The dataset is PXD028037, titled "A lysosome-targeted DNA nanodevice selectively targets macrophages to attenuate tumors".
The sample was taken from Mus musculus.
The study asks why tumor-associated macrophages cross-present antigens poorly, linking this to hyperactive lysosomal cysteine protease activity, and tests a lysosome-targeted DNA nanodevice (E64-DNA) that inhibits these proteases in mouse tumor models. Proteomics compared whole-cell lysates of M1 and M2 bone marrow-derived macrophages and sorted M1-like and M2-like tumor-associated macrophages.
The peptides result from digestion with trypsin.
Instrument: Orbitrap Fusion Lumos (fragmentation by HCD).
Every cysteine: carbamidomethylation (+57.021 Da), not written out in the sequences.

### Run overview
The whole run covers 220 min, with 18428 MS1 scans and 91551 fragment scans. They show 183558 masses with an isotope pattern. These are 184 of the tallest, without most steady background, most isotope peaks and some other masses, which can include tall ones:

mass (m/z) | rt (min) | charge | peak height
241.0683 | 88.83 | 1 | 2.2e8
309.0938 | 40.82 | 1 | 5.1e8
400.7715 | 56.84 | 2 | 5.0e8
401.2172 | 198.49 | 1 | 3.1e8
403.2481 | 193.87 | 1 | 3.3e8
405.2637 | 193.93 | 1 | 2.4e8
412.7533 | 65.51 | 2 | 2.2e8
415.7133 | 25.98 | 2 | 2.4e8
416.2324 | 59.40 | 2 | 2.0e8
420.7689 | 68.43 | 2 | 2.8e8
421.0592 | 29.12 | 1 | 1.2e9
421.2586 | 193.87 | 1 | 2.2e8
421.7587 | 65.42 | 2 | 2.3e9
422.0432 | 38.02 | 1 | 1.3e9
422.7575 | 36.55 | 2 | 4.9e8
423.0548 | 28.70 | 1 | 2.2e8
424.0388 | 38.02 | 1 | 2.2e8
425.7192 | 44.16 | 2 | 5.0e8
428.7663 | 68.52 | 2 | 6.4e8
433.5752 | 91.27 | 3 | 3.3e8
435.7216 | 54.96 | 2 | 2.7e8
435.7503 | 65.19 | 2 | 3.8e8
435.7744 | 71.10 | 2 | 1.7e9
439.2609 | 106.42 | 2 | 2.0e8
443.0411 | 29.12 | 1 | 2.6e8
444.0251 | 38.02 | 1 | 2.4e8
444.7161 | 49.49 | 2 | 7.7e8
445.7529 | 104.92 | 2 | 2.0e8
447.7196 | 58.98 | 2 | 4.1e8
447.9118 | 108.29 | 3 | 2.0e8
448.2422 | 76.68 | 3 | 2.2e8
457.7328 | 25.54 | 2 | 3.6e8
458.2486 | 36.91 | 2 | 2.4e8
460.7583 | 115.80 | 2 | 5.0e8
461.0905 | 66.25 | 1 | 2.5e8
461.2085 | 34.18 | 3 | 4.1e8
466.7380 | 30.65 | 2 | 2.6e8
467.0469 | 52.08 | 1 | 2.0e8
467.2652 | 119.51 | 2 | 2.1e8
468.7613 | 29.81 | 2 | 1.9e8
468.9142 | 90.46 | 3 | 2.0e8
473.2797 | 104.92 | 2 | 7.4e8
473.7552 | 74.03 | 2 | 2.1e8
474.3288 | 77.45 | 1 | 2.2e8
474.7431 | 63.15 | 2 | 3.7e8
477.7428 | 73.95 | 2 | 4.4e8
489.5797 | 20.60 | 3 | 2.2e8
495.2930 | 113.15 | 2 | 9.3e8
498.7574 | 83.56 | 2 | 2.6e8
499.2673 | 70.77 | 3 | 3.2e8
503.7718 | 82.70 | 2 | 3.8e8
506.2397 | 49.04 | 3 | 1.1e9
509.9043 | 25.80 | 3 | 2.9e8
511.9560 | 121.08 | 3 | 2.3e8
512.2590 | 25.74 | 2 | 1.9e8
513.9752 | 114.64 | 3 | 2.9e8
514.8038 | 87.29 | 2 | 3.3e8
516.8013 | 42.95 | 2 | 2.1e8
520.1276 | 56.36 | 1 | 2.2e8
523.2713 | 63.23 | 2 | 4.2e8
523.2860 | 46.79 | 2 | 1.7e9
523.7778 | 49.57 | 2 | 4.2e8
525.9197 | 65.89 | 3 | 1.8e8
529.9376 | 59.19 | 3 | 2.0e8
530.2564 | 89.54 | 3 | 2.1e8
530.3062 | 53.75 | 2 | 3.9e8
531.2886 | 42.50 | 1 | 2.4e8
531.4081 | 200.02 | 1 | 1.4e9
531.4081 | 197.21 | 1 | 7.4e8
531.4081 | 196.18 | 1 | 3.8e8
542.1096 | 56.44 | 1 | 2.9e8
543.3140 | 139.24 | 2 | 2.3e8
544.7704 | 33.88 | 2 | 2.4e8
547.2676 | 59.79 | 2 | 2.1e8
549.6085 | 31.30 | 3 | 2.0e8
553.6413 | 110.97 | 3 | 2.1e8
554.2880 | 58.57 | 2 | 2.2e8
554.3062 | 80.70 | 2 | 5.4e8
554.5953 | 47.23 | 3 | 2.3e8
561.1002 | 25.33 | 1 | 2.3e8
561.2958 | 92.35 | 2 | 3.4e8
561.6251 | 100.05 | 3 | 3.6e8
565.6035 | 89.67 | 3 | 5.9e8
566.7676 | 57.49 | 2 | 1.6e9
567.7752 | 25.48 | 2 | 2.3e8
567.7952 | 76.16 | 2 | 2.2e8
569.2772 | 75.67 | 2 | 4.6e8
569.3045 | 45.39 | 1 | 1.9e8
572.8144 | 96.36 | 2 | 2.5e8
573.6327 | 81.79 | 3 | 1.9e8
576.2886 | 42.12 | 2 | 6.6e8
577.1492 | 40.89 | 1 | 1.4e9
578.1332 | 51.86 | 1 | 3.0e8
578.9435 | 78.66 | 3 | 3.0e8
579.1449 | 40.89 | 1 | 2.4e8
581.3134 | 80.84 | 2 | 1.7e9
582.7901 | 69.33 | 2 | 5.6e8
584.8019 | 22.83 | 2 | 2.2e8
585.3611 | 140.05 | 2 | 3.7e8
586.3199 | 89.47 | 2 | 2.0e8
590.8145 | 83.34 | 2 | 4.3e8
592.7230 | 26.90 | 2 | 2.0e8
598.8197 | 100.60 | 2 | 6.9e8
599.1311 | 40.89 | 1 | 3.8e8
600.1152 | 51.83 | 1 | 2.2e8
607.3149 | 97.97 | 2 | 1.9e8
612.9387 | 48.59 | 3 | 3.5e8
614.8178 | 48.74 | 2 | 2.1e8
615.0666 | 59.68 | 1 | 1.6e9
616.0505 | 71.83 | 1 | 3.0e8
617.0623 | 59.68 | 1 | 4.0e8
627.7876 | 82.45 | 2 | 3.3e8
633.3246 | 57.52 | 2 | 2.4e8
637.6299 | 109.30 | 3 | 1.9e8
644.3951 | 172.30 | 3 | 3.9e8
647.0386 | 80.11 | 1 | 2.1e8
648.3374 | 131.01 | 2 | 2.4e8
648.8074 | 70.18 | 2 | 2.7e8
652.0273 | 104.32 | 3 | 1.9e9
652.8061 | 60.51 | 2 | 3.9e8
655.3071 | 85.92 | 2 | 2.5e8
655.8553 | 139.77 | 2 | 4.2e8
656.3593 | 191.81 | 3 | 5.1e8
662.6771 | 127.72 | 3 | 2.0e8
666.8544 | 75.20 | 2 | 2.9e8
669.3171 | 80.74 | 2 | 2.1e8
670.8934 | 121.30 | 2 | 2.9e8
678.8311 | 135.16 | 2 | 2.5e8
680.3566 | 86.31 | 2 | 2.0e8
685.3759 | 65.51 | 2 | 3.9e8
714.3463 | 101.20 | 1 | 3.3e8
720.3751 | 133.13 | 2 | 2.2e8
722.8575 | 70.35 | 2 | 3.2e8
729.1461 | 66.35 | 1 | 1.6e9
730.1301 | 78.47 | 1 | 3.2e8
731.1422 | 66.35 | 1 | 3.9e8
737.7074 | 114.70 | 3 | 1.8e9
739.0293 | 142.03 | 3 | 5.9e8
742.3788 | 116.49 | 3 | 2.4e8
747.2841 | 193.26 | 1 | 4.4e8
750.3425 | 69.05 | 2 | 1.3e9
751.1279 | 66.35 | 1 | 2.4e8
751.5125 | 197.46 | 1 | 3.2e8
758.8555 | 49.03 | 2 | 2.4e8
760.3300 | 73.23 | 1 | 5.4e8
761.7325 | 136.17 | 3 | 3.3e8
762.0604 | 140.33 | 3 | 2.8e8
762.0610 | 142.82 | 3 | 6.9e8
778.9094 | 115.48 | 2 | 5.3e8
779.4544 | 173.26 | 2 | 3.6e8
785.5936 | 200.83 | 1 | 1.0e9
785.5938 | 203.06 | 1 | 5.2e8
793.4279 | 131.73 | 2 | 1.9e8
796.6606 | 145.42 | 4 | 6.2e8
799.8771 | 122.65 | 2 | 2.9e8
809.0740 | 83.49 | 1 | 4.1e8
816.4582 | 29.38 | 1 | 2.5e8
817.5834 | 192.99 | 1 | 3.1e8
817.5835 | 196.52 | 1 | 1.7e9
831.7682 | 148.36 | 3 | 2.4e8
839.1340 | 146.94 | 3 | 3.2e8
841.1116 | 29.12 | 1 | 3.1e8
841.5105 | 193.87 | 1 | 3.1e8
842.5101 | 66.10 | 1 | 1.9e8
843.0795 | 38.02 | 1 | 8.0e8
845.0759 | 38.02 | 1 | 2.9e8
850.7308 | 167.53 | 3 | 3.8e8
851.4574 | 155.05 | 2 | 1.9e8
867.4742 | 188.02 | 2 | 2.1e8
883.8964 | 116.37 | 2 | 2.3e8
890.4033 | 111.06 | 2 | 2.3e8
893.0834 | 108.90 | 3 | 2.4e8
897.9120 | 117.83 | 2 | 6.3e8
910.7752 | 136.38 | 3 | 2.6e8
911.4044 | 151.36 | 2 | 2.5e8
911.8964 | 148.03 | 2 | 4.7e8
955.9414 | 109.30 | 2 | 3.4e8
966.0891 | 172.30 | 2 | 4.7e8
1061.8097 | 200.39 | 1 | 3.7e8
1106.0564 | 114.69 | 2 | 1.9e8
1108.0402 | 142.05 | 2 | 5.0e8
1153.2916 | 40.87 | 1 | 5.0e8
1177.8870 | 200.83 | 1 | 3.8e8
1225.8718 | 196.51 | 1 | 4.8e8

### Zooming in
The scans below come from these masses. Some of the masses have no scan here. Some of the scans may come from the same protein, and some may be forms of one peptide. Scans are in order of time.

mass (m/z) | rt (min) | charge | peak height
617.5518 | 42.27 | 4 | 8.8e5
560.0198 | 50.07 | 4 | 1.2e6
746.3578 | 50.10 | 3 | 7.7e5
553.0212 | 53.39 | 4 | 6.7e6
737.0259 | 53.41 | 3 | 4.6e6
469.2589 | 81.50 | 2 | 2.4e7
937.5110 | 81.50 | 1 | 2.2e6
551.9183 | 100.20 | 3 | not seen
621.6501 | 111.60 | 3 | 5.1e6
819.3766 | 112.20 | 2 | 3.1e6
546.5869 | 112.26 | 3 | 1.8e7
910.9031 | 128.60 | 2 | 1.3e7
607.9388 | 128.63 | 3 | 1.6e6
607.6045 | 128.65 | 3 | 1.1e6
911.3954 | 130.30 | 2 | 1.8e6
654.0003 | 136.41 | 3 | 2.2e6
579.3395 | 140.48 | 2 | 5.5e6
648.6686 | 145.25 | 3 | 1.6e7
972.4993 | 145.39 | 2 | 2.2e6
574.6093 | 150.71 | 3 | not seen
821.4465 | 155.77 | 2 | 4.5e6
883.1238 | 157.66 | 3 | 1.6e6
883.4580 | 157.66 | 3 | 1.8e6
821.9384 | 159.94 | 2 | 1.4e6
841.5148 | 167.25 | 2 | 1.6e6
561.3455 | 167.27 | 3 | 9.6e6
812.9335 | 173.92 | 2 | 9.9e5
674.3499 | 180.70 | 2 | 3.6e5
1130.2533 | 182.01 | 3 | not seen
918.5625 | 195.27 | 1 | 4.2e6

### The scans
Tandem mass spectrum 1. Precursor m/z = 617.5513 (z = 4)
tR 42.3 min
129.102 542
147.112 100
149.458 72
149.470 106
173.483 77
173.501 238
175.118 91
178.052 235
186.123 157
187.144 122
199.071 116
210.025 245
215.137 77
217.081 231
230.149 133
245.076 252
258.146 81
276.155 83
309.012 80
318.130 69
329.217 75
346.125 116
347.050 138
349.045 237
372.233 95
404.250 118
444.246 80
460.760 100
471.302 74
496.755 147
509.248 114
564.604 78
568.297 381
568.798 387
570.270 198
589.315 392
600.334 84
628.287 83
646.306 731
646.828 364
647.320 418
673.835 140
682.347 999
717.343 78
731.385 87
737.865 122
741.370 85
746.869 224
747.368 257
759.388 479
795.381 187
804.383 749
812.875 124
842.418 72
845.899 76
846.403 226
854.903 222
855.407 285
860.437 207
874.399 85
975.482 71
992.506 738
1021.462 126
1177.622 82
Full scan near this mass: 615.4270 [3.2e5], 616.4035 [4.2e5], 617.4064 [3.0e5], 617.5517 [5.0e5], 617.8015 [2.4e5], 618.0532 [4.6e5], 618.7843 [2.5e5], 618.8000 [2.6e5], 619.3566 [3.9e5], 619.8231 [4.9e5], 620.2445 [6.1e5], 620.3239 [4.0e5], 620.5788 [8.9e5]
Plausible peptides:
1. TKVDSDITN(+0.98)EADGKPQTFDKEK (confidence 98%)
Ion assignments: 129.102 y_1-H2O, 147.112 y_1, 186.123 internal-GK, 187.144 internal-IT-CO, 199.071 internal-TN(+0.98)-H2O, 215.137 internal-IT, 217.081 internal-TN(+0.98), 230.149 b_2, 245.076 internal-N(+0.98)E, 258.146 y_2-H2O, 276.155 y_2, 329.217 b_3, 346.125 internal-TN(+0.98)E, 404.250 y_3, 444.246 b_4, 496.755 y_8++, 570.270 y_15+++, 589.315 y_10++, 646.306 b_6, 646.828 y_11++, 673.835 y_12-NH3++, 682.347 y_12++, 737.865 y_13-H2O++, 741.370 b_7-H2O, 746.869 y_13++, 747.368 y_13++ 13C, 759.388 b_7, 795.381 y_14-H2O++, 804.383 y_14++, 842.418 b_8-H2O, 845.899 y_15-H2O++, 854.903 y_15++, 855.407 y_15++ 13C, 860.437 b_8, 992.506 y_8, 1177.622 y_10

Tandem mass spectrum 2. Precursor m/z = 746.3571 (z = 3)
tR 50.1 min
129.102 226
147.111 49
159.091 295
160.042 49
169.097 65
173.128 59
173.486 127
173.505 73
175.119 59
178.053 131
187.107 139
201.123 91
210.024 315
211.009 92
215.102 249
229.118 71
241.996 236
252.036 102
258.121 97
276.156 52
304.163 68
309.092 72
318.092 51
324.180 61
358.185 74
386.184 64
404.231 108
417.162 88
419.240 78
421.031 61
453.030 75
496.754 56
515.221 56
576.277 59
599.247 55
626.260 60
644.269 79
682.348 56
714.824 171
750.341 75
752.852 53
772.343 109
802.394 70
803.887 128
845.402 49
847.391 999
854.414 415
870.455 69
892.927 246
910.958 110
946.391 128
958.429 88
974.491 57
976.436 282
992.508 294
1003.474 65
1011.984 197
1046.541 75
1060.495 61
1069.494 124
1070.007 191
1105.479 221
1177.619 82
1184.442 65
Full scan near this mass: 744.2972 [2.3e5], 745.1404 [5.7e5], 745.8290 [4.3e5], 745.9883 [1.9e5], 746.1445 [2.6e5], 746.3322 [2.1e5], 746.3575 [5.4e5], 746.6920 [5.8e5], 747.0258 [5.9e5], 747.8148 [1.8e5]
Compared with scan 1, this peptide measures about 230.13 Da lighter. Recurring here: that scan's y_1, y_2, y_8, y_8++, y_10 and y_12++.
Plausible peptides:
1. VDSDITNEADGKPQTFDKEK (confidence 99%)
Ion assignments: 129.102 y_1-H2O, 147.111 y_1, 187.107 a_2, 215.102 b_2, 276.156 y_2, 318.092 internal-DSD, 417.162 b_4, 496.754 y_8++, 682.348 y_12++, 803.887 y_14++, 845.402 y_15-H2O++, 854.414 y_15++, 910.958 y_16++, 974.491 y_8-H2O, 992.508 y_8, 1003.474 y_18-NH3++, 1011.984 y_18++, 1060.495 y_19-H2O++, 1069.494 y_19++, 1177.619 y_10

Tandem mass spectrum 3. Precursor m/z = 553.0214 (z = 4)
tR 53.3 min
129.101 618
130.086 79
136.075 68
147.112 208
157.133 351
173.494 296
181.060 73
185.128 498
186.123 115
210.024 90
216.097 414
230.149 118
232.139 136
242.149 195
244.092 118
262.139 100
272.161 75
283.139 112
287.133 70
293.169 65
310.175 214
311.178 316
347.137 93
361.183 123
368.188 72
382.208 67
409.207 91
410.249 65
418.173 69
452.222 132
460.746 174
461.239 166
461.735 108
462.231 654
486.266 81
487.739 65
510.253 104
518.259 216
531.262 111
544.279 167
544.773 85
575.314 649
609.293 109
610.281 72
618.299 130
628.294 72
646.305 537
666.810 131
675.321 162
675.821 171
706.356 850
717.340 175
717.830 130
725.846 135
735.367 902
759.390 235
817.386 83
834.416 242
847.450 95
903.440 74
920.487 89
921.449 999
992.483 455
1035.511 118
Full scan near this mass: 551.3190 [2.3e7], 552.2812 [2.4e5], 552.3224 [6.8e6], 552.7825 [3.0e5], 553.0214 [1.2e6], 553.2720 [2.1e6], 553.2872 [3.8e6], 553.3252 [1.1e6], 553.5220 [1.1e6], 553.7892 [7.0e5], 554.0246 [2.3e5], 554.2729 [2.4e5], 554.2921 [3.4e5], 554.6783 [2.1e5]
Against scan 1, this peptide measures about 258.12 Da lighter. The peaks in common include scan 1's b_2, b_6, b_7 and y_1. Moved by the same mass, divided by the ion's charge: scan 1's y_14++ to 675.321 (y_12++ here), y_15++ to 725.846 (y_13++ here).
Plausible peptides:
1. TKVDSDITNEADGKPQTFDK (confidence 99%)
Ion assignments: 129.101 y_1-H2O, 130.086 y_1-NH3, 147.112 y_1, 230.149 b_2, 244.092 internal-ADG, 262.139 y_2, 368.188 y_6++, 409.207 y_3, 460.746 y_8++, 487.739 b_9++, 510.253 y_4, 518.259 y_9++, 544.773 y_10-H2O++, 609.293 y_11-H2O++, 618.299 y_11++, 628.294 b_6-H2O, 646.305 b_6, 666.810 y_12-NH3++, 675.321 y_12++, 675.821 y_12++ 13C, 717.340 y_13-NH3++, 725.846 y_13++, 735.367 y_6, 759.390 b_7, 920.487 y_8, 1035.511 y_9

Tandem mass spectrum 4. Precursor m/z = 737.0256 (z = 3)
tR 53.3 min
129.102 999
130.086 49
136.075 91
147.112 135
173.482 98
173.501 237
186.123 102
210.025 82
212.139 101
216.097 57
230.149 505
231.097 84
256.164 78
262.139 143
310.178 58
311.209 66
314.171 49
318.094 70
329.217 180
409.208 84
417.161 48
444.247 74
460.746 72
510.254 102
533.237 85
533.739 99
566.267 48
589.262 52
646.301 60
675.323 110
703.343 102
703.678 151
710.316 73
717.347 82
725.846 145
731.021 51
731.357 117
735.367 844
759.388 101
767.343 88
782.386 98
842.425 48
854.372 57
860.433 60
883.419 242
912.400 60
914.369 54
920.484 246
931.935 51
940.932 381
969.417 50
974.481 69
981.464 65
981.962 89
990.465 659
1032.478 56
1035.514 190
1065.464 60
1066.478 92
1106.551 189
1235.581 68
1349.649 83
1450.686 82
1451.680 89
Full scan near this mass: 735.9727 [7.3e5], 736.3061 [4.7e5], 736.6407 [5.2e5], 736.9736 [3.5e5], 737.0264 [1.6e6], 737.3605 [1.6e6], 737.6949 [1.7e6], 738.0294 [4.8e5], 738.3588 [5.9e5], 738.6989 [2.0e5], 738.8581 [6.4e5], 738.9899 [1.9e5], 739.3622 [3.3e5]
The same neutral mass as scan 3, in a different charge state and at about the same time. Shared peaks include scan 3's y_3, y_4, y_6, y_8, y_8++, y_9, y_12++ and y_13++.
Plausible peptides:
1. TKVDSDITNEADGKPQTFDK (confidence 99%)
Ion assignments: 129.102 y_1-H2O, 130.086 y_1-NH3, 147.112 y_1, 186.123 internal-GK, 212.139 b_2-H2O, 216.097 internal-TN, 230.149 b_2, 262.139 y_2, 311.209 b_3-H2O, 318.094 internal-DSD, 329.217 b_3, 409.208 y_3, 417.161 internal-VDSD, 444.247 b_4, 460.746 y_8++, 510.254 y_4, 589.262 internal-PQTFD, 646.301 b_6, 675.323 y_12++, 703.343 y_19+++, 703.678 y_19+++ 13C, 717.347 y_6-H2O, 725.846 y_13++, 731.021 p-H2O+++, 731.357 p-NH3+++, 735.367 y_6, 759.388 b_7, 782.386 y_14++, 842.425 b_8-H2O, 860.433 b_8, 883.419 y_16++, 920.484 y_8, 931.935 y_17-H2O++, 940.932 y_17++, 974.481 b_9, 981.464 y_18-H2O++, 981.962 y_18-NH3++, 990.465 y_18++, 1035.514 y_9, 1106.551 y_10, 1235.581 y_11, 1349.649 y_12, 1450.686 y_13, 1451.680 y_13 13C

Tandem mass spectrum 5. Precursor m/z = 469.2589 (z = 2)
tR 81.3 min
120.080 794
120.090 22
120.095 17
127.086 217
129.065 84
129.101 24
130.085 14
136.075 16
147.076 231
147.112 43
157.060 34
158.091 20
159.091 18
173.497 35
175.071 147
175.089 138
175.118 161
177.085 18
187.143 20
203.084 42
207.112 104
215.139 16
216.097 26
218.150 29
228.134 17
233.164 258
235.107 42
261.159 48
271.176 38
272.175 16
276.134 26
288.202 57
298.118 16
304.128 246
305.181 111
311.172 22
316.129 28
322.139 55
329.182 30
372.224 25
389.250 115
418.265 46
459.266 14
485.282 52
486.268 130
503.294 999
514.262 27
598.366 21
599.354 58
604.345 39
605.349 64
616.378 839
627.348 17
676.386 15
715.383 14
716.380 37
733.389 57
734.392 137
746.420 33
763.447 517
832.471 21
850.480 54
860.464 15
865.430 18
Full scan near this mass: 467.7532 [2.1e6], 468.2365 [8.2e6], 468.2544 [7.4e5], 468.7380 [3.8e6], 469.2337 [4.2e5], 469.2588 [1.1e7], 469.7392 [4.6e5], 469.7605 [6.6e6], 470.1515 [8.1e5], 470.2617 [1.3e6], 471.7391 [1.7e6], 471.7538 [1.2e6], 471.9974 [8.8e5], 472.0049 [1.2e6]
Plausible peptides:
1. SSFINTLR (confidence 99%)
Ion assignments: 120.080 imm(F), 147.076 a_2, 157.060 b_2-H2O, 158.091 y_1-NH3, 175.071 b_2, 175.118 y_1, 187.143 internal-TL-CO, 207.112 internal-SF-CO, 215.139 internal-TL, 216.097 internal-NT, 228.134 internal-IN, 233.164 internal-FI-CO, 235.107 internal-SF, 261.159 internal-FI, 271.176 y_2-NH3, 288.202 y_2, 304.128 b_3-H2O, 311.172 internal-INT-H2O, 322.139 b_3, 329.182 internal-INT, 372.224 y_3-NH3, 389.250 y_3, 485.282 y_4-H2O, 486.268 y_4-NH3, 503.294 y_4, 598.366 y_5-H2O, 599.354 y_5-NH3, 616.378 y_5, 746.420 y_6-NH3, 763.447 y_6, 832.471 y_7-H2O, 850.480 y_7

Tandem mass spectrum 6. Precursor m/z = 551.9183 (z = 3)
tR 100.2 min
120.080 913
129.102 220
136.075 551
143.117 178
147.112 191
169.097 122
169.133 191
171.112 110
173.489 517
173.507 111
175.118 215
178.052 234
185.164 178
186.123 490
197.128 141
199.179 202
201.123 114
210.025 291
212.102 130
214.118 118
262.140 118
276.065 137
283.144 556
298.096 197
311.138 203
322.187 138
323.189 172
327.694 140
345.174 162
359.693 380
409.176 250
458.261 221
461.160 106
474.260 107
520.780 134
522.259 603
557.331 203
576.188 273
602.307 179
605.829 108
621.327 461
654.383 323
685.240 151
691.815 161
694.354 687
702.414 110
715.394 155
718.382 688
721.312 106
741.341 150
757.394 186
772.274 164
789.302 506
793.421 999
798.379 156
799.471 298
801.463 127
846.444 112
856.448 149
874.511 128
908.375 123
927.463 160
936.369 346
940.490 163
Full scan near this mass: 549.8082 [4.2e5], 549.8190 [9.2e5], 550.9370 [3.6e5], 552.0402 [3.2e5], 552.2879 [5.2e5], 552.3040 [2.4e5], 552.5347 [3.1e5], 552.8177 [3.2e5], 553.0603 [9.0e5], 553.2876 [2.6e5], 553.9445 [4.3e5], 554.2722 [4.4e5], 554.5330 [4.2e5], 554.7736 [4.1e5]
Plausible peptides:
1. NVCHYDFPVLM(+15.99)DK (confidence 99%)
Ion assignments: 120.080 imm(F), 129.102 y_1-H2O, 136.075 imm(Y), 147.112 y_1, 186.123 a_2, 214.118 b_2, 262.140 y_2, 327.694 y_6-CH4SO++, 345.174 y_3-CH4SO, 359.693 y_6++, 409.176 y_3, 458.261 y_4-CH4SO, 461.160 internal-CHY, 522.259 y_4, 557.331 y_5-CH4SO, 576.188 internal-CHYD, 621.327 y_5, 654.383 y_6-CH4SO, 718.382 y_6, 772.274 b_6-NH3, 789.302 b_6, 908.375 a_7, 936.369 b_7

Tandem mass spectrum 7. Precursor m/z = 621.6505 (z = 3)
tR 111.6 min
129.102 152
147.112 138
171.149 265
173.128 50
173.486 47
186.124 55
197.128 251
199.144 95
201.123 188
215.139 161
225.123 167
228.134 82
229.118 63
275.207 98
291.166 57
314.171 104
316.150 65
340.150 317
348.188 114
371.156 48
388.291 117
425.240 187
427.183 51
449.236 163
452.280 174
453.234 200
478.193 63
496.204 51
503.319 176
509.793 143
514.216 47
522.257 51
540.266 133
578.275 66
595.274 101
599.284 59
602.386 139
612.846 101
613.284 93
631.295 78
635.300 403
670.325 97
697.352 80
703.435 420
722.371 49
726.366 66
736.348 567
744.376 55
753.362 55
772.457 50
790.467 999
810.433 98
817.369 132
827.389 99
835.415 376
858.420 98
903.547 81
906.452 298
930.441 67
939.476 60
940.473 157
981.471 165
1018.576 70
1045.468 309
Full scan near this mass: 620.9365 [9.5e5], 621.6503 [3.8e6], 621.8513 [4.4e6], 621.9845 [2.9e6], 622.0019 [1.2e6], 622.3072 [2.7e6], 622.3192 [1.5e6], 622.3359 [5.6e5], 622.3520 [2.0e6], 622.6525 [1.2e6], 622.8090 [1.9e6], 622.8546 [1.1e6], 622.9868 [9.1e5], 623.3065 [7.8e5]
Plausible peptides:
1. EIDSSVLNVAVTGETGSGK (confidence 99%)
Ion assignments: 129.102 y_1-H2O, 147.112 y_1, 186.124 y_2-H2O, 215.139 a_2, 225.123 y_5++, 291.166 y_3, 316.150 internal-IDS, 340.150 b_3-H2O, 348.188 y_4, 427.183 b_4-H2O, 449.236 y_5, 514.216 b_5-H2O, 578.275 y_6, 613.284 b_6-H2O, 631.295 b_6, 635.300 y_7, 726.366 b_7-H2O, 736.348 y_8, 744.376 b_7, 835.415 y_9, 858.420 b_8, 906.452 y_10, 939.476 b_9-H2O
Probable co-eluting peptide: DLKPENILLDEEGHIK/3 at m/z 621.67, with 229.118 b_2, 697.352 b_6, 810.433 b_7, 827.389 y_7, 940.473 y_8

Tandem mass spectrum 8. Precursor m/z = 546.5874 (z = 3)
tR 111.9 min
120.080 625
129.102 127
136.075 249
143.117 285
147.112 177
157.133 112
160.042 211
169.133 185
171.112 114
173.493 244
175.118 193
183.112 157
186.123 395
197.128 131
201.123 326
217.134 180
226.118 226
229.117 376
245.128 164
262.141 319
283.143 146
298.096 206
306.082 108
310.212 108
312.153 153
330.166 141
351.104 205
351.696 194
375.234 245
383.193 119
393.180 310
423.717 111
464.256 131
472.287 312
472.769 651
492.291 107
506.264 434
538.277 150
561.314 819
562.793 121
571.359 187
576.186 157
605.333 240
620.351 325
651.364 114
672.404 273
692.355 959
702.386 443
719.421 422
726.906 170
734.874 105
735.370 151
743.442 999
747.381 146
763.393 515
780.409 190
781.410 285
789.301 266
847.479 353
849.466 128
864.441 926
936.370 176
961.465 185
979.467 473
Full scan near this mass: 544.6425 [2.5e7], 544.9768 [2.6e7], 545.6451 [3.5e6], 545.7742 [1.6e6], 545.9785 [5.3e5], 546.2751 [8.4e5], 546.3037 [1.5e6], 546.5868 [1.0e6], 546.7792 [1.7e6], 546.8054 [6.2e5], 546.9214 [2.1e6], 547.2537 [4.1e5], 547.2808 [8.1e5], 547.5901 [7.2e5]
Against scan 6, the neutral mass is about 15.99 Da lighter. The peaks in common include scan 6's b_6, b_7, y_1 and y_2. Moved by the same mass, divided by the ion's charge: that scan's y_3 to 393.180, y_4 to 506.264, y_5 to 605.333, y_6 to 702.386, y_6++ to 351.696.
Plausible peptides:
1. NVCHYDFPVLMDK (confidence 99%)
Ion assignments: 120.080 imm(F), 129.102 y_1-H2O, 136.075 imm(Y), 147.112 y_1, 186.123 a_2, 262.141 y_2, 310.212 internal-PVL, 351.696 y_6++, 393.180 y_3, 506.264 y_4, 576.186 internal-CHYD, 605.333 y_5, 702.386 y_6, 789.301 b_6, 849.466 y_7, 936.370 b_7
Probable co-eluting peptide: LDTAMWLSR/2 at m/z 546.78, with 175.118 y_1, 229.117 b_2, 330.166 b_3, 375.234 y_3, 561.314 y_4, 692.355 y_5, 763.393 y_6, 864.441 y_7, 979.467 y_8

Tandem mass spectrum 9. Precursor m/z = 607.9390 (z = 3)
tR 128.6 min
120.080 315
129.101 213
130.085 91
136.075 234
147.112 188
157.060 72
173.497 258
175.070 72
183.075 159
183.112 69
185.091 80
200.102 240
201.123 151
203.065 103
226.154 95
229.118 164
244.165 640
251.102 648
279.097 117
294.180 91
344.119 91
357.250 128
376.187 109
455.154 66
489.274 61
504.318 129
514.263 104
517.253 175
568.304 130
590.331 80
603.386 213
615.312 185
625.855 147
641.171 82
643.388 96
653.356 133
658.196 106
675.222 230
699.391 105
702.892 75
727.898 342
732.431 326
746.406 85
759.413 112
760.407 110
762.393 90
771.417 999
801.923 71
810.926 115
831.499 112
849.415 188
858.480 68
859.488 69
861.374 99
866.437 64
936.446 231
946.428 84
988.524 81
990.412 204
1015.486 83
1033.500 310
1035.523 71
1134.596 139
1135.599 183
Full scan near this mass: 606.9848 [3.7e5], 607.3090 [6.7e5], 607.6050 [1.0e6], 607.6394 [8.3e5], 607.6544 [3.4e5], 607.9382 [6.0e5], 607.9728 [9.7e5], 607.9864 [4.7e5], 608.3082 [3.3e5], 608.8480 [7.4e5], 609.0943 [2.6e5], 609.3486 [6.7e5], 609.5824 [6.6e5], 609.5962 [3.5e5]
Plausible peptides:
1. SDENNDLPSSFTGYFK via the M+1 peak (confidence 99%)
Ion assignments: 120.080 imm(F), 129.101 y_1-H2O, 130.085 y_1-NH3, 136.075 imm(Y), 147.112 y_1, 175.070 a_2, 203.065 b_2, 294.180 y_2, 344.119 internal-NND, 514.263 y_4, 517.253 y_9++, 615.312 y_5, 658.196 b_6-NH3, 675.222 b_6, 762.393 y_6, 849.415 y_7, 936.446 y_8, 1015.486 y_9-H2O, 1033.500 y_9

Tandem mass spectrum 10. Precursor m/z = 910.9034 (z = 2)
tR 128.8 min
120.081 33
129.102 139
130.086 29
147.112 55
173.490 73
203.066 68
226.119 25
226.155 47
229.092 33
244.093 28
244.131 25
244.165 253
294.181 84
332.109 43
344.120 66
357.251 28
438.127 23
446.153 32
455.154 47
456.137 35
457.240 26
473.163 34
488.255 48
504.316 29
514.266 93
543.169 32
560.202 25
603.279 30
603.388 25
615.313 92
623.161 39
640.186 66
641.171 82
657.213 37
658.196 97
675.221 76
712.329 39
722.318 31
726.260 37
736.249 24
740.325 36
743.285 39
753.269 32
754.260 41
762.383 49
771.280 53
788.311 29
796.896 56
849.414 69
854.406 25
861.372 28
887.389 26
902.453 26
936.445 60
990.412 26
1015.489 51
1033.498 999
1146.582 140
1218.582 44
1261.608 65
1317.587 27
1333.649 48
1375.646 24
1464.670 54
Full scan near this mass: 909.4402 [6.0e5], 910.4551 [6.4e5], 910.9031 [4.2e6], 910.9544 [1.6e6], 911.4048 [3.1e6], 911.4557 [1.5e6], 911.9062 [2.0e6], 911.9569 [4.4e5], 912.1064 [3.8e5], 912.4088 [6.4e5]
Plausible peptides:
1. SDENNDLPSSFTGYFK (confidence 99%)
Ion assignments: 120.081 imm(F), 129.102 y_1-H2O, 130.086 y_1-NH3, 147.112 y_1, 203.066 b_2, 229.092 internal-NN, 244.093 internal-EN, 294.181 y_2, 332.109 b_3, 344.120 internal-NND, 446.153 b_4, 457.240 y_3, 473.163 internal-DENN, 514.266 y_4, 543.169 b_5-NH3, 615.313 y_5, 657.213 b_6-H2O, 658.196 b_6-NH3, 675.221 b_6, 762.383 y_6, 771.280 b_7-NH3, 788.311 b_7, 849.414 y_7, 936.445 y_8, 1015.489 y_9-H2O, 1033.498 y_9, 1146.582 y_10, 1261.608 y_11, 1375.646 y_12

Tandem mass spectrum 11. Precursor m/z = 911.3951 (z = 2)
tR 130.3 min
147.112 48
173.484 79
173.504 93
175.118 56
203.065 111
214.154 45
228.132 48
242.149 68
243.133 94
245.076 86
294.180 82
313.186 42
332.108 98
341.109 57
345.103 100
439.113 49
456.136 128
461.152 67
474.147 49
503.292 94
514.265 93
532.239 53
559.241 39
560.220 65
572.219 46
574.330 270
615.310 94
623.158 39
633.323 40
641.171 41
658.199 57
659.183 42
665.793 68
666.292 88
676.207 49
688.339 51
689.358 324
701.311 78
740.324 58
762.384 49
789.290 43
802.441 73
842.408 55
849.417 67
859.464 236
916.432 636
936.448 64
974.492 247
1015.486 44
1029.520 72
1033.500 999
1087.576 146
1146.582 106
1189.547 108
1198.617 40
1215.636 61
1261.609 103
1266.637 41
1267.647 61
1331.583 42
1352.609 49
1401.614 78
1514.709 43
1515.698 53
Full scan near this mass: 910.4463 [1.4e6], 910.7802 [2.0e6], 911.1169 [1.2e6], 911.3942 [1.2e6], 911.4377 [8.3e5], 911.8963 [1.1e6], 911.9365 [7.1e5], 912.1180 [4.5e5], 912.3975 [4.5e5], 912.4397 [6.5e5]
Against scan 10, this peptide measures about 0.98 Da heavier. Shared peaks include scan 10's y_4, y_5, y_6, y_7, y_8, y_9, y_10 and y_11. Shifted by that mass: that scan's b_6 to 676.207, b_7 to 789.290.
Plausible peptides:
1. SDEN(+0.98)NDLPSSFTGYFK (confidence 70%)
2. SDENN(+0.98)DLPSSFTGYFK (confidence 30%)
Ion assignments (top candidate): 147.112 y_1, 203.065 b_2, 294.180 y_2, 332.108 b_3, 345.103 internal-N(+0.98)ND, 474.147 internal-DEN(+0.98)N, 514.265 y_4, 615.310 y_5, 658.199 b_6-H2O, 659.183 b_6-NH3, 676.207 b_6, 688.339 y_12++, 762.384 y_6, 789.290 b_7, 849.417 y_7, 936.448 y_8, 1015.486 y_9-H2O, 1033.500 y_9, 1146.582 y_10, 1261.609 y_11

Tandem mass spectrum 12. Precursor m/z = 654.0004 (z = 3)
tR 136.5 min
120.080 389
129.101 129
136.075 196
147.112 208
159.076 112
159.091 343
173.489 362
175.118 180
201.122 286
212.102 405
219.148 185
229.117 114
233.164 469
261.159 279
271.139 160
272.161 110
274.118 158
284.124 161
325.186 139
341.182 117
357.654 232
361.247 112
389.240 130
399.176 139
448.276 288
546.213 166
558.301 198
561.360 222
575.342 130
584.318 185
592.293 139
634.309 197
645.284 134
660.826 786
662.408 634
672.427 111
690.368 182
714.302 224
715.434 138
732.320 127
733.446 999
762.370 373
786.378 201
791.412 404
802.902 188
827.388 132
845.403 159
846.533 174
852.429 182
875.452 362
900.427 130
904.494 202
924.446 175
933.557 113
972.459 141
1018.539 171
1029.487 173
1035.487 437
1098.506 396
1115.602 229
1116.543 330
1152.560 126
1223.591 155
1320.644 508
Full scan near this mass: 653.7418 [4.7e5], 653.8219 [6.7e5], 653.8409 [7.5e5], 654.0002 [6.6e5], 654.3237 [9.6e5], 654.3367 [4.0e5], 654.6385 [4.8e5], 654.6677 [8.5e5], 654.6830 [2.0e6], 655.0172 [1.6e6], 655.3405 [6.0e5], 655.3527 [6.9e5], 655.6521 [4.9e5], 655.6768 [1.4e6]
Plausible peptides:
1. HNFM(+15.99)VSLPNITDSVIEK (confidence 99%)
Ion assignments: 120.080 imm(F), 129.101 y_1-H2O, 147.112 y_1, 325.186 internal-LPN, 357.654 b_6-H2O++, 389.240 y_3, 399.176 b_3, 546.213 b_4, 558.301 y_10++, 575.342 y_5, 645.284 b_5, 690.368 y_6, 714.302 b_6-H2O, 732.320 b_6, 786.378 b_14++, 791.412 y_7, 827.388 b_7-H2O, 845.403 b_7, 904.494 y_8, 924.446 b_8-H2O, 1018.539 y_9, 1115.602 y_10, 1152.560 b_10-NH3
Probable co-eluting peptide: FVTHVSDWGSLATISTIK/3 at m/z 654.68, with 361.247 y_3, 448.276 y_4, 561.360 y_5, 584.318 b_5, 662.408 y_6, 733.446 y_7, 846.533 y_8, 933.557 y_9, 972.459 b_8, 1029.487 b_9

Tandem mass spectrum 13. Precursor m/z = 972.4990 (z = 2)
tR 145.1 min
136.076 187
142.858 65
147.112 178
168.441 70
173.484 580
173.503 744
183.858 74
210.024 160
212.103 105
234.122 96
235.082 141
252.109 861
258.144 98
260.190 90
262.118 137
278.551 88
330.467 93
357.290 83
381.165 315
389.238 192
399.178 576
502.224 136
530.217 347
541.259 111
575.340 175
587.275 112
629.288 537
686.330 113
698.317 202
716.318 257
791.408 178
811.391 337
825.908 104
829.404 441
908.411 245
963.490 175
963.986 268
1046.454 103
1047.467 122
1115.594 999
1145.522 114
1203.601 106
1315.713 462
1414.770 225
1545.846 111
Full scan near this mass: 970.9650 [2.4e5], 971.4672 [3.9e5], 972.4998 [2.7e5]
Relative to scan 12, the neutral mass is about 16.00 Da lighter. Shared peaks include scan 12's b_3, y_1, y_3, y_5, y_7 and y_10. Shifted by that mass: scan 12's b_4 to 530.217, b_5 to 629.288, b_6 to 716.318, b_7 to 829.404.
Plausible peptides:
1. HNFMVSLPNITDSVIEK (confidence 99%)
Ion assignments: 147.112 y_1, 212.103 internal-PN, 234.122 internal-NF-CO, 235.082 b_2-NH3, 252.109 b_2, 258.144 y_2-H2O, 262.118 internal-NF, 381.165 b_3-H2O, 389.238 y_3, 399.178 b_3, 502.224 a_4, 530.217 b_4, 541.259 internal-PNITD, 575.340 y_5, 629.288 b_5, 698.317 b_6-H2O, 716.318 b_6, 791.408 y_7, 811.391 b_7-H2O, 825.908 b_15-H2O++, 829.404 b_7, 963.490 p-H2O++, 963.986 p-NH3++, 1115.594 y_10, 1315.713 y_12, 1414.770 y_13

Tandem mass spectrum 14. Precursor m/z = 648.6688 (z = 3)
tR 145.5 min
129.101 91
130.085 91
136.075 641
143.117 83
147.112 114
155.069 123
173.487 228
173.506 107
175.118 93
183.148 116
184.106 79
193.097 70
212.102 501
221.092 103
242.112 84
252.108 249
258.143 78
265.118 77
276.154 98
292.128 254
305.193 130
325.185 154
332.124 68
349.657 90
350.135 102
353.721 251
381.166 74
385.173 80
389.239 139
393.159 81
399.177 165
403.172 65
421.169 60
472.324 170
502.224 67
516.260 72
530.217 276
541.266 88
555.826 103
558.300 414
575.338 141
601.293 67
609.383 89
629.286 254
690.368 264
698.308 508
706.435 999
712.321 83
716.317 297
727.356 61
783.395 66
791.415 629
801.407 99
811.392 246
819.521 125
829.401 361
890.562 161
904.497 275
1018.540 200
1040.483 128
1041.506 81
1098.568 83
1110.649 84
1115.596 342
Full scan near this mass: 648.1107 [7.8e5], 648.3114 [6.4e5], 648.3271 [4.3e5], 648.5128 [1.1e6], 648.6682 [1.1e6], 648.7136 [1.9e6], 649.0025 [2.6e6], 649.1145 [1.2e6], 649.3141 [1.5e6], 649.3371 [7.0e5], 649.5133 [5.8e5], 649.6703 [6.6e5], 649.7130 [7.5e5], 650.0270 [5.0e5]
The same neutral mass as scan 13, in a different charge state and at about the same time. The peaks in common include that scan's b_5, b_6, b_7, y_1, y_3, y_5, y_7 and y_10.
Plausible peptides:
1. HNFMVSLPNITDSVIEK (confidence 99%)
Ion assignments: 129.101 y_1-H2O, 130.085 y_1-NH3, 147.112 y_1, 184.106 internal-PN-CO, 212.102 internal-PN, 252.108 b_2, 258.143 y_2-H2O, 276.154 y_2, 325.185 internal-LPN, 349.657 b_6-H2O++, 381.166 b_3-H2O, 389.239 y_3, 393.159 internal-NFM, 399.177 b_3, 502.224 a_4, 530.217 b_4, 558.300 y_10++, 575.338 y_5, 601.293 a_5, 629.286 b_5, 690.368 y_6, 698.308 b_6-H2O, 716.317 b_6, 791.415 y_7, 801.407 a_7, 811.392 b_7-H2O, 829.401 b_7, 904.497 y_8, 1018.540 y_9, 1098.568 y_10-NH3, 1115.596 y_10

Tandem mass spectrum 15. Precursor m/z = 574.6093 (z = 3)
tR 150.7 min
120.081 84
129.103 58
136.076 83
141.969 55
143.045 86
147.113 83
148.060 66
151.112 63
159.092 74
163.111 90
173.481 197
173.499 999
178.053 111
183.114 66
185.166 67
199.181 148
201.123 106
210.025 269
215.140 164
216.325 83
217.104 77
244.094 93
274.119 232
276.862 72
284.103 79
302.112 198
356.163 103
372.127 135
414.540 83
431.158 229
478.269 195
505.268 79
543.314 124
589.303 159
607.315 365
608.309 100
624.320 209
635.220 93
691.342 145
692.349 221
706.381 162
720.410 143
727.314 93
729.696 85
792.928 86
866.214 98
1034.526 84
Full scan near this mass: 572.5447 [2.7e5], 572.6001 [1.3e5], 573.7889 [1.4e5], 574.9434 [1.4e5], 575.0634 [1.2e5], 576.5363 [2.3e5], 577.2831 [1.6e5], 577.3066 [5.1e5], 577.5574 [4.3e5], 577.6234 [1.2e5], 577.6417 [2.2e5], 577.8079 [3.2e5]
Plausible peptides:
1. DWEIEVDQVEAM(+15.99)IK via the M+1 peak (confidence 99%)
Ion assignments: 129.103 y_1-H2O, 147.113 y_1, 159.092 imm(W), 274.119 a_2, 284.103 b_2-H2O, 302.112 b_2, 431.158 b_3, 478.269 y_4, 543.314 y_5-CH4SO, 589.303 y_10++, 607.315 y_5, 706.381 y_6

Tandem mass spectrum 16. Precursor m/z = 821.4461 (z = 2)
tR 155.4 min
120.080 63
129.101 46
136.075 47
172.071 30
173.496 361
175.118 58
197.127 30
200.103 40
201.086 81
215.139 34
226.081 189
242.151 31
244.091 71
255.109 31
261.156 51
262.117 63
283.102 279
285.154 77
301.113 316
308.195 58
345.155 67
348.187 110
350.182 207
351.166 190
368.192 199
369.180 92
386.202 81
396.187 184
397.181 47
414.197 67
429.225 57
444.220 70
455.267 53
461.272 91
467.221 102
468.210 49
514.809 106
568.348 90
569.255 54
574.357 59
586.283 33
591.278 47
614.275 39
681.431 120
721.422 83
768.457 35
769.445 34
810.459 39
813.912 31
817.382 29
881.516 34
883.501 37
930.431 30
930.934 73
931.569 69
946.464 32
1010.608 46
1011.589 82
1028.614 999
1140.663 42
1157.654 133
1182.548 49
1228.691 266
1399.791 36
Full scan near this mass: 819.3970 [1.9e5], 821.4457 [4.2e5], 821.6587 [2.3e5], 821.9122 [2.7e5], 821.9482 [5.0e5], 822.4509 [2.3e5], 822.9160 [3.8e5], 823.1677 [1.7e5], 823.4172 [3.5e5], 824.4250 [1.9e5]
Plausible peptides:
1. ENGIAEPPIFLLSNK (confidence 50%)
2. ENGIAEPPIFLISNK (confidence 50%)
Ion assignments (top candidate): 120.080 imm(F), 129.101 y_1-H2O, 172.071 internal-NG, 201.086 internal-AE, 226.081 b_2-H2O, 242.151 internal-GIA, 244.091 b_2, 261.156 y_2, 283.102 b_3-H2O, 285.154 internal-NGI, 301.113 b_3, 308.195 internal-PPI, 348.187 y_3, 386.202 a_4, 396.187 b_4-H2O, 414.197 b_4, 455.267 internal-PPIF, 461.272 y_4, 467.221 b_5-H2O, 468.210 b_5-NH3, 514.809 y_9++, 568.348 internal-PPIFL, 574.357 y_5, 586.283 a_6, 614.275 b_6, 681.431 internal-PPIFLL, 721.422 y_6, 931.569 y_8, 1010.608 y_9-H2O, 1011.589 y_9-NH3, 1028.614 y_9, 1157.654 y_10, 1228.691 y_11

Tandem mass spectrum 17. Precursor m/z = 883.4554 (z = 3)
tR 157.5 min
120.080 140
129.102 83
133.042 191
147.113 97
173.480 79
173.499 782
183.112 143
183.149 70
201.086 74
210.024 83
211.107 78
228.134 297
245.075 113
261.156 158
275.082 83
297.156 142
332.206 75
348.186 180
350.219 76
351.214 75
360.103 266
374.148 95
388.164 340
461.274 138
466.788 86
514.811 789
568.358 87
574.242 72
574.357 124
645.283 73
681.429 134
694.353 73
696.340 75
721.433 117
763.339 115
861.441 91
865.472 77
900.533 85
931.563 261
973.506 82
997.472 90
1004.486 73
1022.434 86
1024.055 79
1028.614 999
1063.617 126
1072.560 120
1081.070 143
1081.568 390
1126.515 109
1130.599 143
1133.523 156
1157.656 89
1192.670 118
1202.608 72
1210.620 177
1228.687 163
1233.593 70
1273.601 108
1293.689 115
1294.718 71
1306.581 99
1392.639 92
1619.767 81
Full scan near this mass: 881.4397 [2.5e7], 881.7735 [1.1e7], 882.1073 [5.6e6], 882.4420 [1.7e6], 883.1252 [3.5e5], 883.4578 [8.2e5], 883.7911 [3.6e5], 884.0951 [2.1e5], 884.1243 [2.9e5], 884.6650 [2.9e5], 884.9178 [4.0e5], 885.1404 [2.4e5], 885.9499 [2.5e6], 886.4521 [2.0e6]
Plausible peptides:
1. LNCVNTFREN(+0.98)GIAEPPIFLLSNK via the M+1 peak (confidence 85%)
Ion assignments: 120.080 imm(F), 129.102 y_1-H2O, 133.042 imm(C(cam)), 147.113 y_1, 201.086 internal-AE, 211.107 b_2-NH3, 228.134 b_2, 245.075 internal-EN(+0.98), 261.156 y_2, 275.082 internal-NC, 348.186 y_3, 374.148 internal-NCV, 388.164 b_3, 461.274 y_4, 514.811 y_9++, 574.357 y_5, 645.283 b_11-NH3++, 721.433 y_6, 931.563 y_8, 973.506 y_17++, 1024.055 y_18++, 1028.614 y_9, 1072.560 y_19-NH3++, 1081.070 y_19++, 1081.568 y_19++ 13C, 1130.599 y_20++, 1157.656 y_10, 1210.620 y_21++, 1228.687 y_11, 1306.581 b_11, 1619.767 b_14

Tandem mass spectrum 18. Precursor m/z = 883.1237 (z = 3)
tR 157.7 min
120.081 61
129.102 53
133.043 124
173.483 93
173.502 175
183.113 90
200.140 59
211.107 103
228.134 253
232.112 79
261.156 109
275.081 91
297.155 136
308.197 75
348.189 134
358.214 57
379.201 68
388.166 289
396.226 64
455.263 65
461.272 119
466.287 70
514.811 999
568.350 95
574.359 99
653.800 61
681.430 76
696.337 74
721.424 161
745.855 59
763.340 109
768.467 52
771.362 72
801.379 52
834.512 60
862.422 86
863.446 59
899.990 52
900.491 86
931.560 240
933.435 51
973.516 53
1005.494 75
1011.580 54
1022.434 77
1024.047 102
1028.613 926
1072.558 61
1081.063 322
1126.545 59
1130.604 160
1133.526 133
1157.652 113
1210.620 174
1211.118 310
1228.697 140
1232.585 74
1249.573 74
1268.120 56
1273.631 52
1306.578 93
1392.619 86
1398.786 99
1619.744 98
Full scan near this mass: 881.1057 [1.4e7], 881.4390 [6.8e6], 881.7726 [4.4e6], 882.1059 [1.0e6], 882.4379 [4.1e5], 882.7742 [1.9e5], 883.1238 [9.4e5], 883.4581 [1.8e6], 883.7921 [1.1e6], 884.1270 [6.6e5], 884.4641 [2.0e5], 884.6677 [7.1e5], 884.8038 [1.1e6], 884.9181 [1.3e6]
Plausible peptides:
1. LNCVNTFREN(+0.98)GIAEPPIFLLSNK (confidence 65%)
2. LNCVNTFREN(+0.98)GIAEPPIFLISNK (confidence 30%)
Ion assignments (top candidate): 120.081 imm(F), 129.102 y_1-H2O, 133.043 imm(C(cam)), 200.140 a_2, 211.107 b_2-NH3, 228.134 b_2, 261.156 y_2, 275.081 internal-NC, 308.197 internal-PPI, 348.189 y_3, 358.214 internal-PIF, 388.166 b_3, 455.263 internal-PPIF, 461.272 y_4, 466.287 y_8++, 514.811 y_9++, 568.350 internal-PPIFL, 574.359 y_5, 653.800 b_11++, 681.430 internal-PPIFLL, 721.424 y_6, 745.855 b_13++, 801.379 b_14-H2O++, 834.512 y_7, 899.990 y_16++, 900.491 y_16++ 13C, 931.560 y_8, 973.516 y_17++, 1005.494 b_8, 1011.580 y_9-NH3, 1024.047 y_18++, 1028.613 y_9, 1072.558 y_19-NH3++, 1081.063 y_19++, 1130.604 y_20++, 1157.652 y_10, 1210.620 y_21++, 1211.118 y_21++ 13C, 1228.697 y_11, 1249.573 b_10, 1306.578 b_11, 1398.786 y_13, 1619.744 b_14

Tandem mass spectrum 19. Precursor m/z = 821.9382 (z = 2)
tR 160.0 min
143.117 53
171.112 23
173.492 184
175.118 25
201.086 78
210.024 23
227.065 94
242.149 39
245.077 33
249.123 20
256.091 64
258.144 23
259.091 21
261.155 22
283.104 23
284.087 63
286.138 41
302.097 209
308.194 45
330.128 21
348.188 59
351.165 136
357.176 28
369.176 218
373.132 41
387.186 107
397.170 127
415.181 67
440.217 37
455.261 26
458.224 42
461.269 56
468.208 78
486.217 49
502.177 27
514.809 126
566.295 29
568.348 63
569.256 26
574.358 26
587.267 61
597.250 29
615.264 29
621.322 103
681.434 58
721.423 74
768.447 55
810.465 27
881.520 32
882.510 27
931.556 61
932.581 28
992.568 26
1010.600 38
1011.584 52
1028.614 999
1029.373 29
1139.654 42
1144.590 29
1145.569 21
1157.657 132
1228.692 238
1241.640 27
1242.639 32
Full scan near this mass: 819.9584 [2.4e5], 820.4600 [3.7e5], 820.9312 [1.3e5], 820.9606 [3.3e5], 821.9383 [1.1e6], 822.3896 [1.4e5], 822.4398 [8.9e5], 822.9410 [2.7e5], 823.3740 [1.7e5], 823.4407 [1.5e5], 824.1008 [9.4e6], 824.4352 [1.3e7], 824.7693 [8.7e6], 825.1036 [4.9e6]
Plausible peptides:
1. EN(+0.98)GIAEPPIFLLSNK (confidence 70%)
2. EN(+0.98)GIAEPPIFLISNK (confidence 30%)
Ion assignments (top candidate): 143.117 internal-GI-CO, 171.112 internal-GI, 201.086 internal-AE, 227.065 b_2-H2O, 242.149 internal-GIA, 245.077 b_2, 261.155 y_2, 284.087 b_3-H2O, 286.138 internal-N(+0.98)GI, 302.097 b_3, 308.194 internal-PPI, 348.188 y_3, 357.176 internal-N(+0.98)GIA, 387.186 a_4, 397.170 b_4-H2O, 415.181 b_4, 455.261 internal-PPIF, 458.224 a_5, 461.269 y_4, 468.208 b_5-H2O, 486.217 b_5, 514.809 y_9++, 568.348 internal-PPIFL, 574.358 y_5, 587.267 a_6, 597.250 b_6-H2O, 615.264 b_6, 681.434 internal-PPIFLL, 721.423 y_6, 931.556 y_8, 1010.600 y_9-H2O, 1011.584 y_9-NH3, 1028.614 y_9, 1139.654 y_10-H2O, 1157.657 y_10, 1228.692 y_11

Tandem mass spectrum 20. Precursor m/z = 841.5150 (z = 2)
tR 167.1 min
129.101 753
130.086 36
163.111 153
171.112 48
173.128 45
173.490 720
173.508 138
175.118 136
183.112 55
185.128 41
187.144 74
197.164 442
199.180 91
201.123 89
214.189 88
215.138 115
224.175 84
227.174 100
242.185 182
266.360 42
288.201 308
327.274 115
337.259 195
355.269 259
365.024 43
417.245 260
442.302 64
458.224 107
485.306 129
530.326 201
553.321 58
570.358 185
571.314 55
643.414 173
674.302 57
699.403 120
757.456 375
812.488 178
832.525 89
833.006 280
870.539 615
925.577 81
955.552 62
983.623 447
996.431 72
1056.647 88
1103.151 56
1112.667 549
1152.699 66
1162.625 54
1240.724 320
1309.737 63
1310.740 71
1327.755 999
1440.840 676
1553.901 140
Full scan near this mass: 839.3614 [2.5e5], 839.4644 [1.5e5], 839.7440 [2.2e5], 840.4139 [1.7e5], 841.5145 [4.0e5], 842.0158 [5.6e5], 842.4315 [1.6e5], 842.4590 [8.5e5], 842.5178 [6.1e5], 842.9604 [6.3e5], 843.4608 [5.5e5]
Plausible peptides:
1. KIISQEILNLIELR (confidence 99%)
Ion assignments: 173.128 internal-IS-CO, 175.118 y_1, 183.112 internal-IS-H2O, 199.180 internal-II-CO, 201.123 internal-IS, 214.189 a_2, 224.175 b_2-H2O, 227.174 internal-II, 242.185 b_2, 288.201 y_2, 327.274 a_3, 337.259 b_3-H2O, 355.269 b_3, 417.245 y_3, 442.302 b_4, 458.224 internal-ISQE, 530.326 y_4, 570.358 b_5, 643.414 y_5, 699.403 b_6, 757.456 y_6, 812.488 b_7, 833.006 p-NH3++, 870.539 y_7, 925.577 b_8, 983.623 y_8, 1112.667 y_9, 1152.699 b_10, 1240.724 y_10, 1309.737 y_11-H2O, 1310.740 y_11-NH3, 1327.755 y_11, 1440.840 y_12

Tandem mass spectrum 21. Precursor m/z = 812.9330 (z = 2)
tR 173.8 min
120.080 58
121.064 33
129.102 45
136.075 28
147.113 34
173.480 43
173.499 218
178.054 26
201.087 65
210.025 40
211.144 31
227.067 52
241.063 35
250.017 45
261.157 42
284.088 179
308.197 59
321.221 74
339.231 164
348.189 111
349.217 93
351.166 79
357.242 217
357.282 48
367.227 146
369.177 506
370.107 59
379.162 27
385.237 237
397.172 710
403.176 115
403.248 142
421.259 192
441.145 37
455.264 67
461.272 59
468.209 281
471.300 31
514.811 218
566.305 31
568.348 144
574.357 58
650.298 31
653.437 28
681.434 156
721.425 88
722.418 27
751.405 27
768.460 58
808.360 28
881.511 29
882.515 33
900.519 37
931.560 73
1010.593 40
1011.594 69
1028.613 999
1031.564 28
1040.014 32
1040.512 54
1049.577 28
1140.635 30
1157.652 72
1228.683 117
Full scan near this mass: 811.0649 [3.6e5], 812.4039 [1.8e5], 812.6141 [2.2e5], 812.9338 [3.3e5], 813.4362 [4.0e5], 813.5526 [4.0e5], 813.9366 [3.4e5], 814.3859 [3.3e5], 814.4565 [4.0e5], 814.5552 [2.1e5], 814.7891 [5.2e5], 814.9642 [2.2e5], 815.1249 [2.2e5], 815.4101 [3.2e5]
Plausible peptides:
1. EN(-17.03)GIAEPPIFLLSNK (confidence 50%)
2. EN(-17.03)GIAEPPIFLISNK (confidence 20%)
Ion assignments (top candidate): 120.080 imm(F), 129.102 y_1-H2O, 147.113 y_1, 201.087 internal-AE, 211.144 internal-PI, 227.067 b_2, 261.157 y_2, 284.088 b_3, 308.197 internal-PPI, 348.189 y_3, 369.177 a_4, 379.162 b_4-H2O, 397.172 b_4, 455.264 internal-PPIF, 461.272 y_4, 468.209 b_5, 471.300 internal-PIFL, 514.811 y_9++, 568.348 internal-PPIFL, 574.357 y_5, 681.434 internal-PPIFLL, 721.425 y_6, 931.560 y_8, 1011.594 y_9-NH3, 1028.613 y_9, 1140.635 y_10-NH3, 1157.652 y_10, 1228.683 y_11

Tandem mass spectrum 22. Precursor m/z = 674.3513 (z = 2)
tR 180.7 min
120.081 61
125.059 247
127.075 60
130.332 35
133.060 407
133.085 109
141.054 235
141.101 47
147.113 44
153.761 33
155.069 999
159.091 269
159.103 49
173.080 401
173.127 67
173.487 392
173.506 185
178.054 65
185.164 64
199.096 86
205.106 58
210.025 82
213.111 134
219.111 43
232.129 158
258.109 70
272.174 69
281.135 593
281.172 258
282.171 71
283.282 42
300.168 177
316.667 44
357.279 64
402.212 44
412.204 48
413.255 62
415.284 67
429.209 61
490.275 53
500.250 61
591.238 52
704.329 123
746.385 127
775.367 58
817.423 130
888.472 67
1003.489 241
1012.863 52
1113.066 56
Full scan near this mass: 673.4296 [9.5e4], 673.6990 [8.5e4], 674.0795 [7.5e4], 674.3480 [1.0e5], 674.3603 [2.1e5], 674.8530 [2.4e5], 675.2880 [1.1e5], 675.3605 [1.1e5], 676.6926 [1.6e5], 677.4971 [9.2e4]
Plausible peptides:
1. IWLEGFAADLVN (confidence 99%)
Ion assignments: 120.081 imm(F), 133.060 y_1, 159.091 imm(W), 232.129 y_2, 258.109 internal-AAD, 272.174 a_2, 300.168 b_2, 413.255 b_3, 429.209 internal-WLE, 746.385 b_6, 817.423 b_7, 888.472 b_8, 1003.489 b_9

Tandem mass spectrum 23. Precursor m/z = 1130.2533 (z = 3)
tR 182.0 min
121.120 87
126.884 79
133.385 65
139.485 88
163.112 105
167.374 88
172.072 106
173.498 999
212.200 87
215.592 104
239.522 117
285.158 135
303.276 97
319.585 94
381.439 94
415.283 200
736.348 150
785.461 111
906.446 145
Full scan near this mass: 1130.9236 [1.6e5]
Plausible peptides:
1. GNIQLTNSAISDALKEIDSSVLNVAVTGETGSGK (confidence 60%)
Ion assignments: 172.072 b_2, 285.158 b_3, 736.348 y_8, 906.446 y_10

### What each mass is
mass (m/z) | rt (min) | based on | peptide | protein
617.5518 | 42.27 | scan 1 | TKVDSDITN(+0.98)EADGKPQTFDKEK | Iigp1
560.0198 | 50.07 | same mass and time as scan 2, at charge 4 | VDSDITNEADGKPQTFDKEK | Iigp1
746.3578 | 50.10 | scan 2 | VDSDITNEADGKPQTFDKEK | Iigp1
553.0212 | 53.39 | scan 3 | TKVDSDITNEADGKPQTFDK | Iigp1
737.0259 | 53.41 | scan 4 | TKVDSDITNEADGKPQTFDK | Iigp1
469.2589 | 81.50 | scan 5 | SSFINTLR | Iigp1
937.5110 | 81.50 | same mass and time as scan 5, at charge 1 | SSFINTLR | Iigp1
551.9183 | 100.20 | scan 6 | NVCHYDFPVLM(+15.99)DK | Iigp1
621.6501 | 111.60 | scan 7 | EIDSSVLNVAVTGETGSGK | Iigp1
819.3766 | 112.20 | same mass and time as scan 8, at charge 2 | NVCHYDFPVLMDK | Iigp1
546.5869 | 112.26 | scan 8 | NVCHYDFPVLMDK | Iigp1
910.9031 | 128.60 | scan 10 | SDENNDLPSSFTGYFK | Iigp1
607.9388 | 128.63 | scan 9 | SDENNDLPSSFTGYFK via the M+1 peak | Iigp1
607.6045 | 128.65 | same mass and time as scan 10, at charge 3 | SDENNDLPSSFTGYFK | Iigp1
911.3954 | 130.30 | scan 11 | SDEN(+0.98)NDLPSSFTGYFK (site uncertain) | Iigp1
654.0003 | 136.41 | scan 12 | HNFM(+15.99)VSLPNITDSVIEK | Iigp1
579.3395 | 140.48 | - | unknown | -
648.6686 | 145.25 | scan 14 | HNFMVSLPNITDSVIEK | Iigp1
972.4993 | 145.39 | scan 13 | HNFMVSLPNITDSVIEK | Iigp1
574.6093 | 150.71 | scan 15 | DWEIEVDQVEAM(+15.99)IK via the M+1 peak | Iigp1
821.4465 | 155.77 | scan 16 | ENGIAEPPIFLLSNK (I or L uncertain) | Iigp1
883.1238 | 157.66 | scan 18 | LNCVNTFREN(+0.98)GIAEPPIFLLSNK (I or L uncertain) | Iigp1
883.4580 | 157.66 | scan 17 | LNCVNTFREN(+0.98)GIAEPPIFLLSNK via the M+1 peak | Iigp1
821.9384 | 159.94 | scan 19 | EN(+0.98)GIAEPPIFLLSNK (I or L uncertain) | Iigp1
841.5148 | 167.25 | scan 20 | KIISQEILNLIELR | Iigp1
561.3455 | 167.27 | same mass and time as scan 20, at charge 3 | KIISQEILNLIELR | Iigp1
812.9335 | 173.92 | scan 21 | EN(-17.03)GIAEPPIFLLSNK (uncertain) | Iigp1, if the peptide is right
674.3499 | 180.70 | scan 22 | IWLEGFAADLVN | Iigp1
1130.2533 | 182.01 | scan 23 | GNIQLTNSAISDALKEIDSSVLNVAVTGETGSGK (uncertain) | Iigp1, if the peptide is right
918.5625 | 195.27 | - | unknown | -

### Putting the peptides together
- Scans 1, 2, 3, 4, 5, 6, 7, 8, 9, 10, 11, 12, 13, 14, 15, 16, 17, 18, 19, 20 and 22: 13 peptides of Interferon-inducible GTPase 1 (Iigp1, Q9QZ85). These scans cover residues 10-25, 32-45, 64-90, 183-204, 211-246, 257-273, 282-293 and 333-346 of its 413 residues. Scans 21 and 23 may belong here too.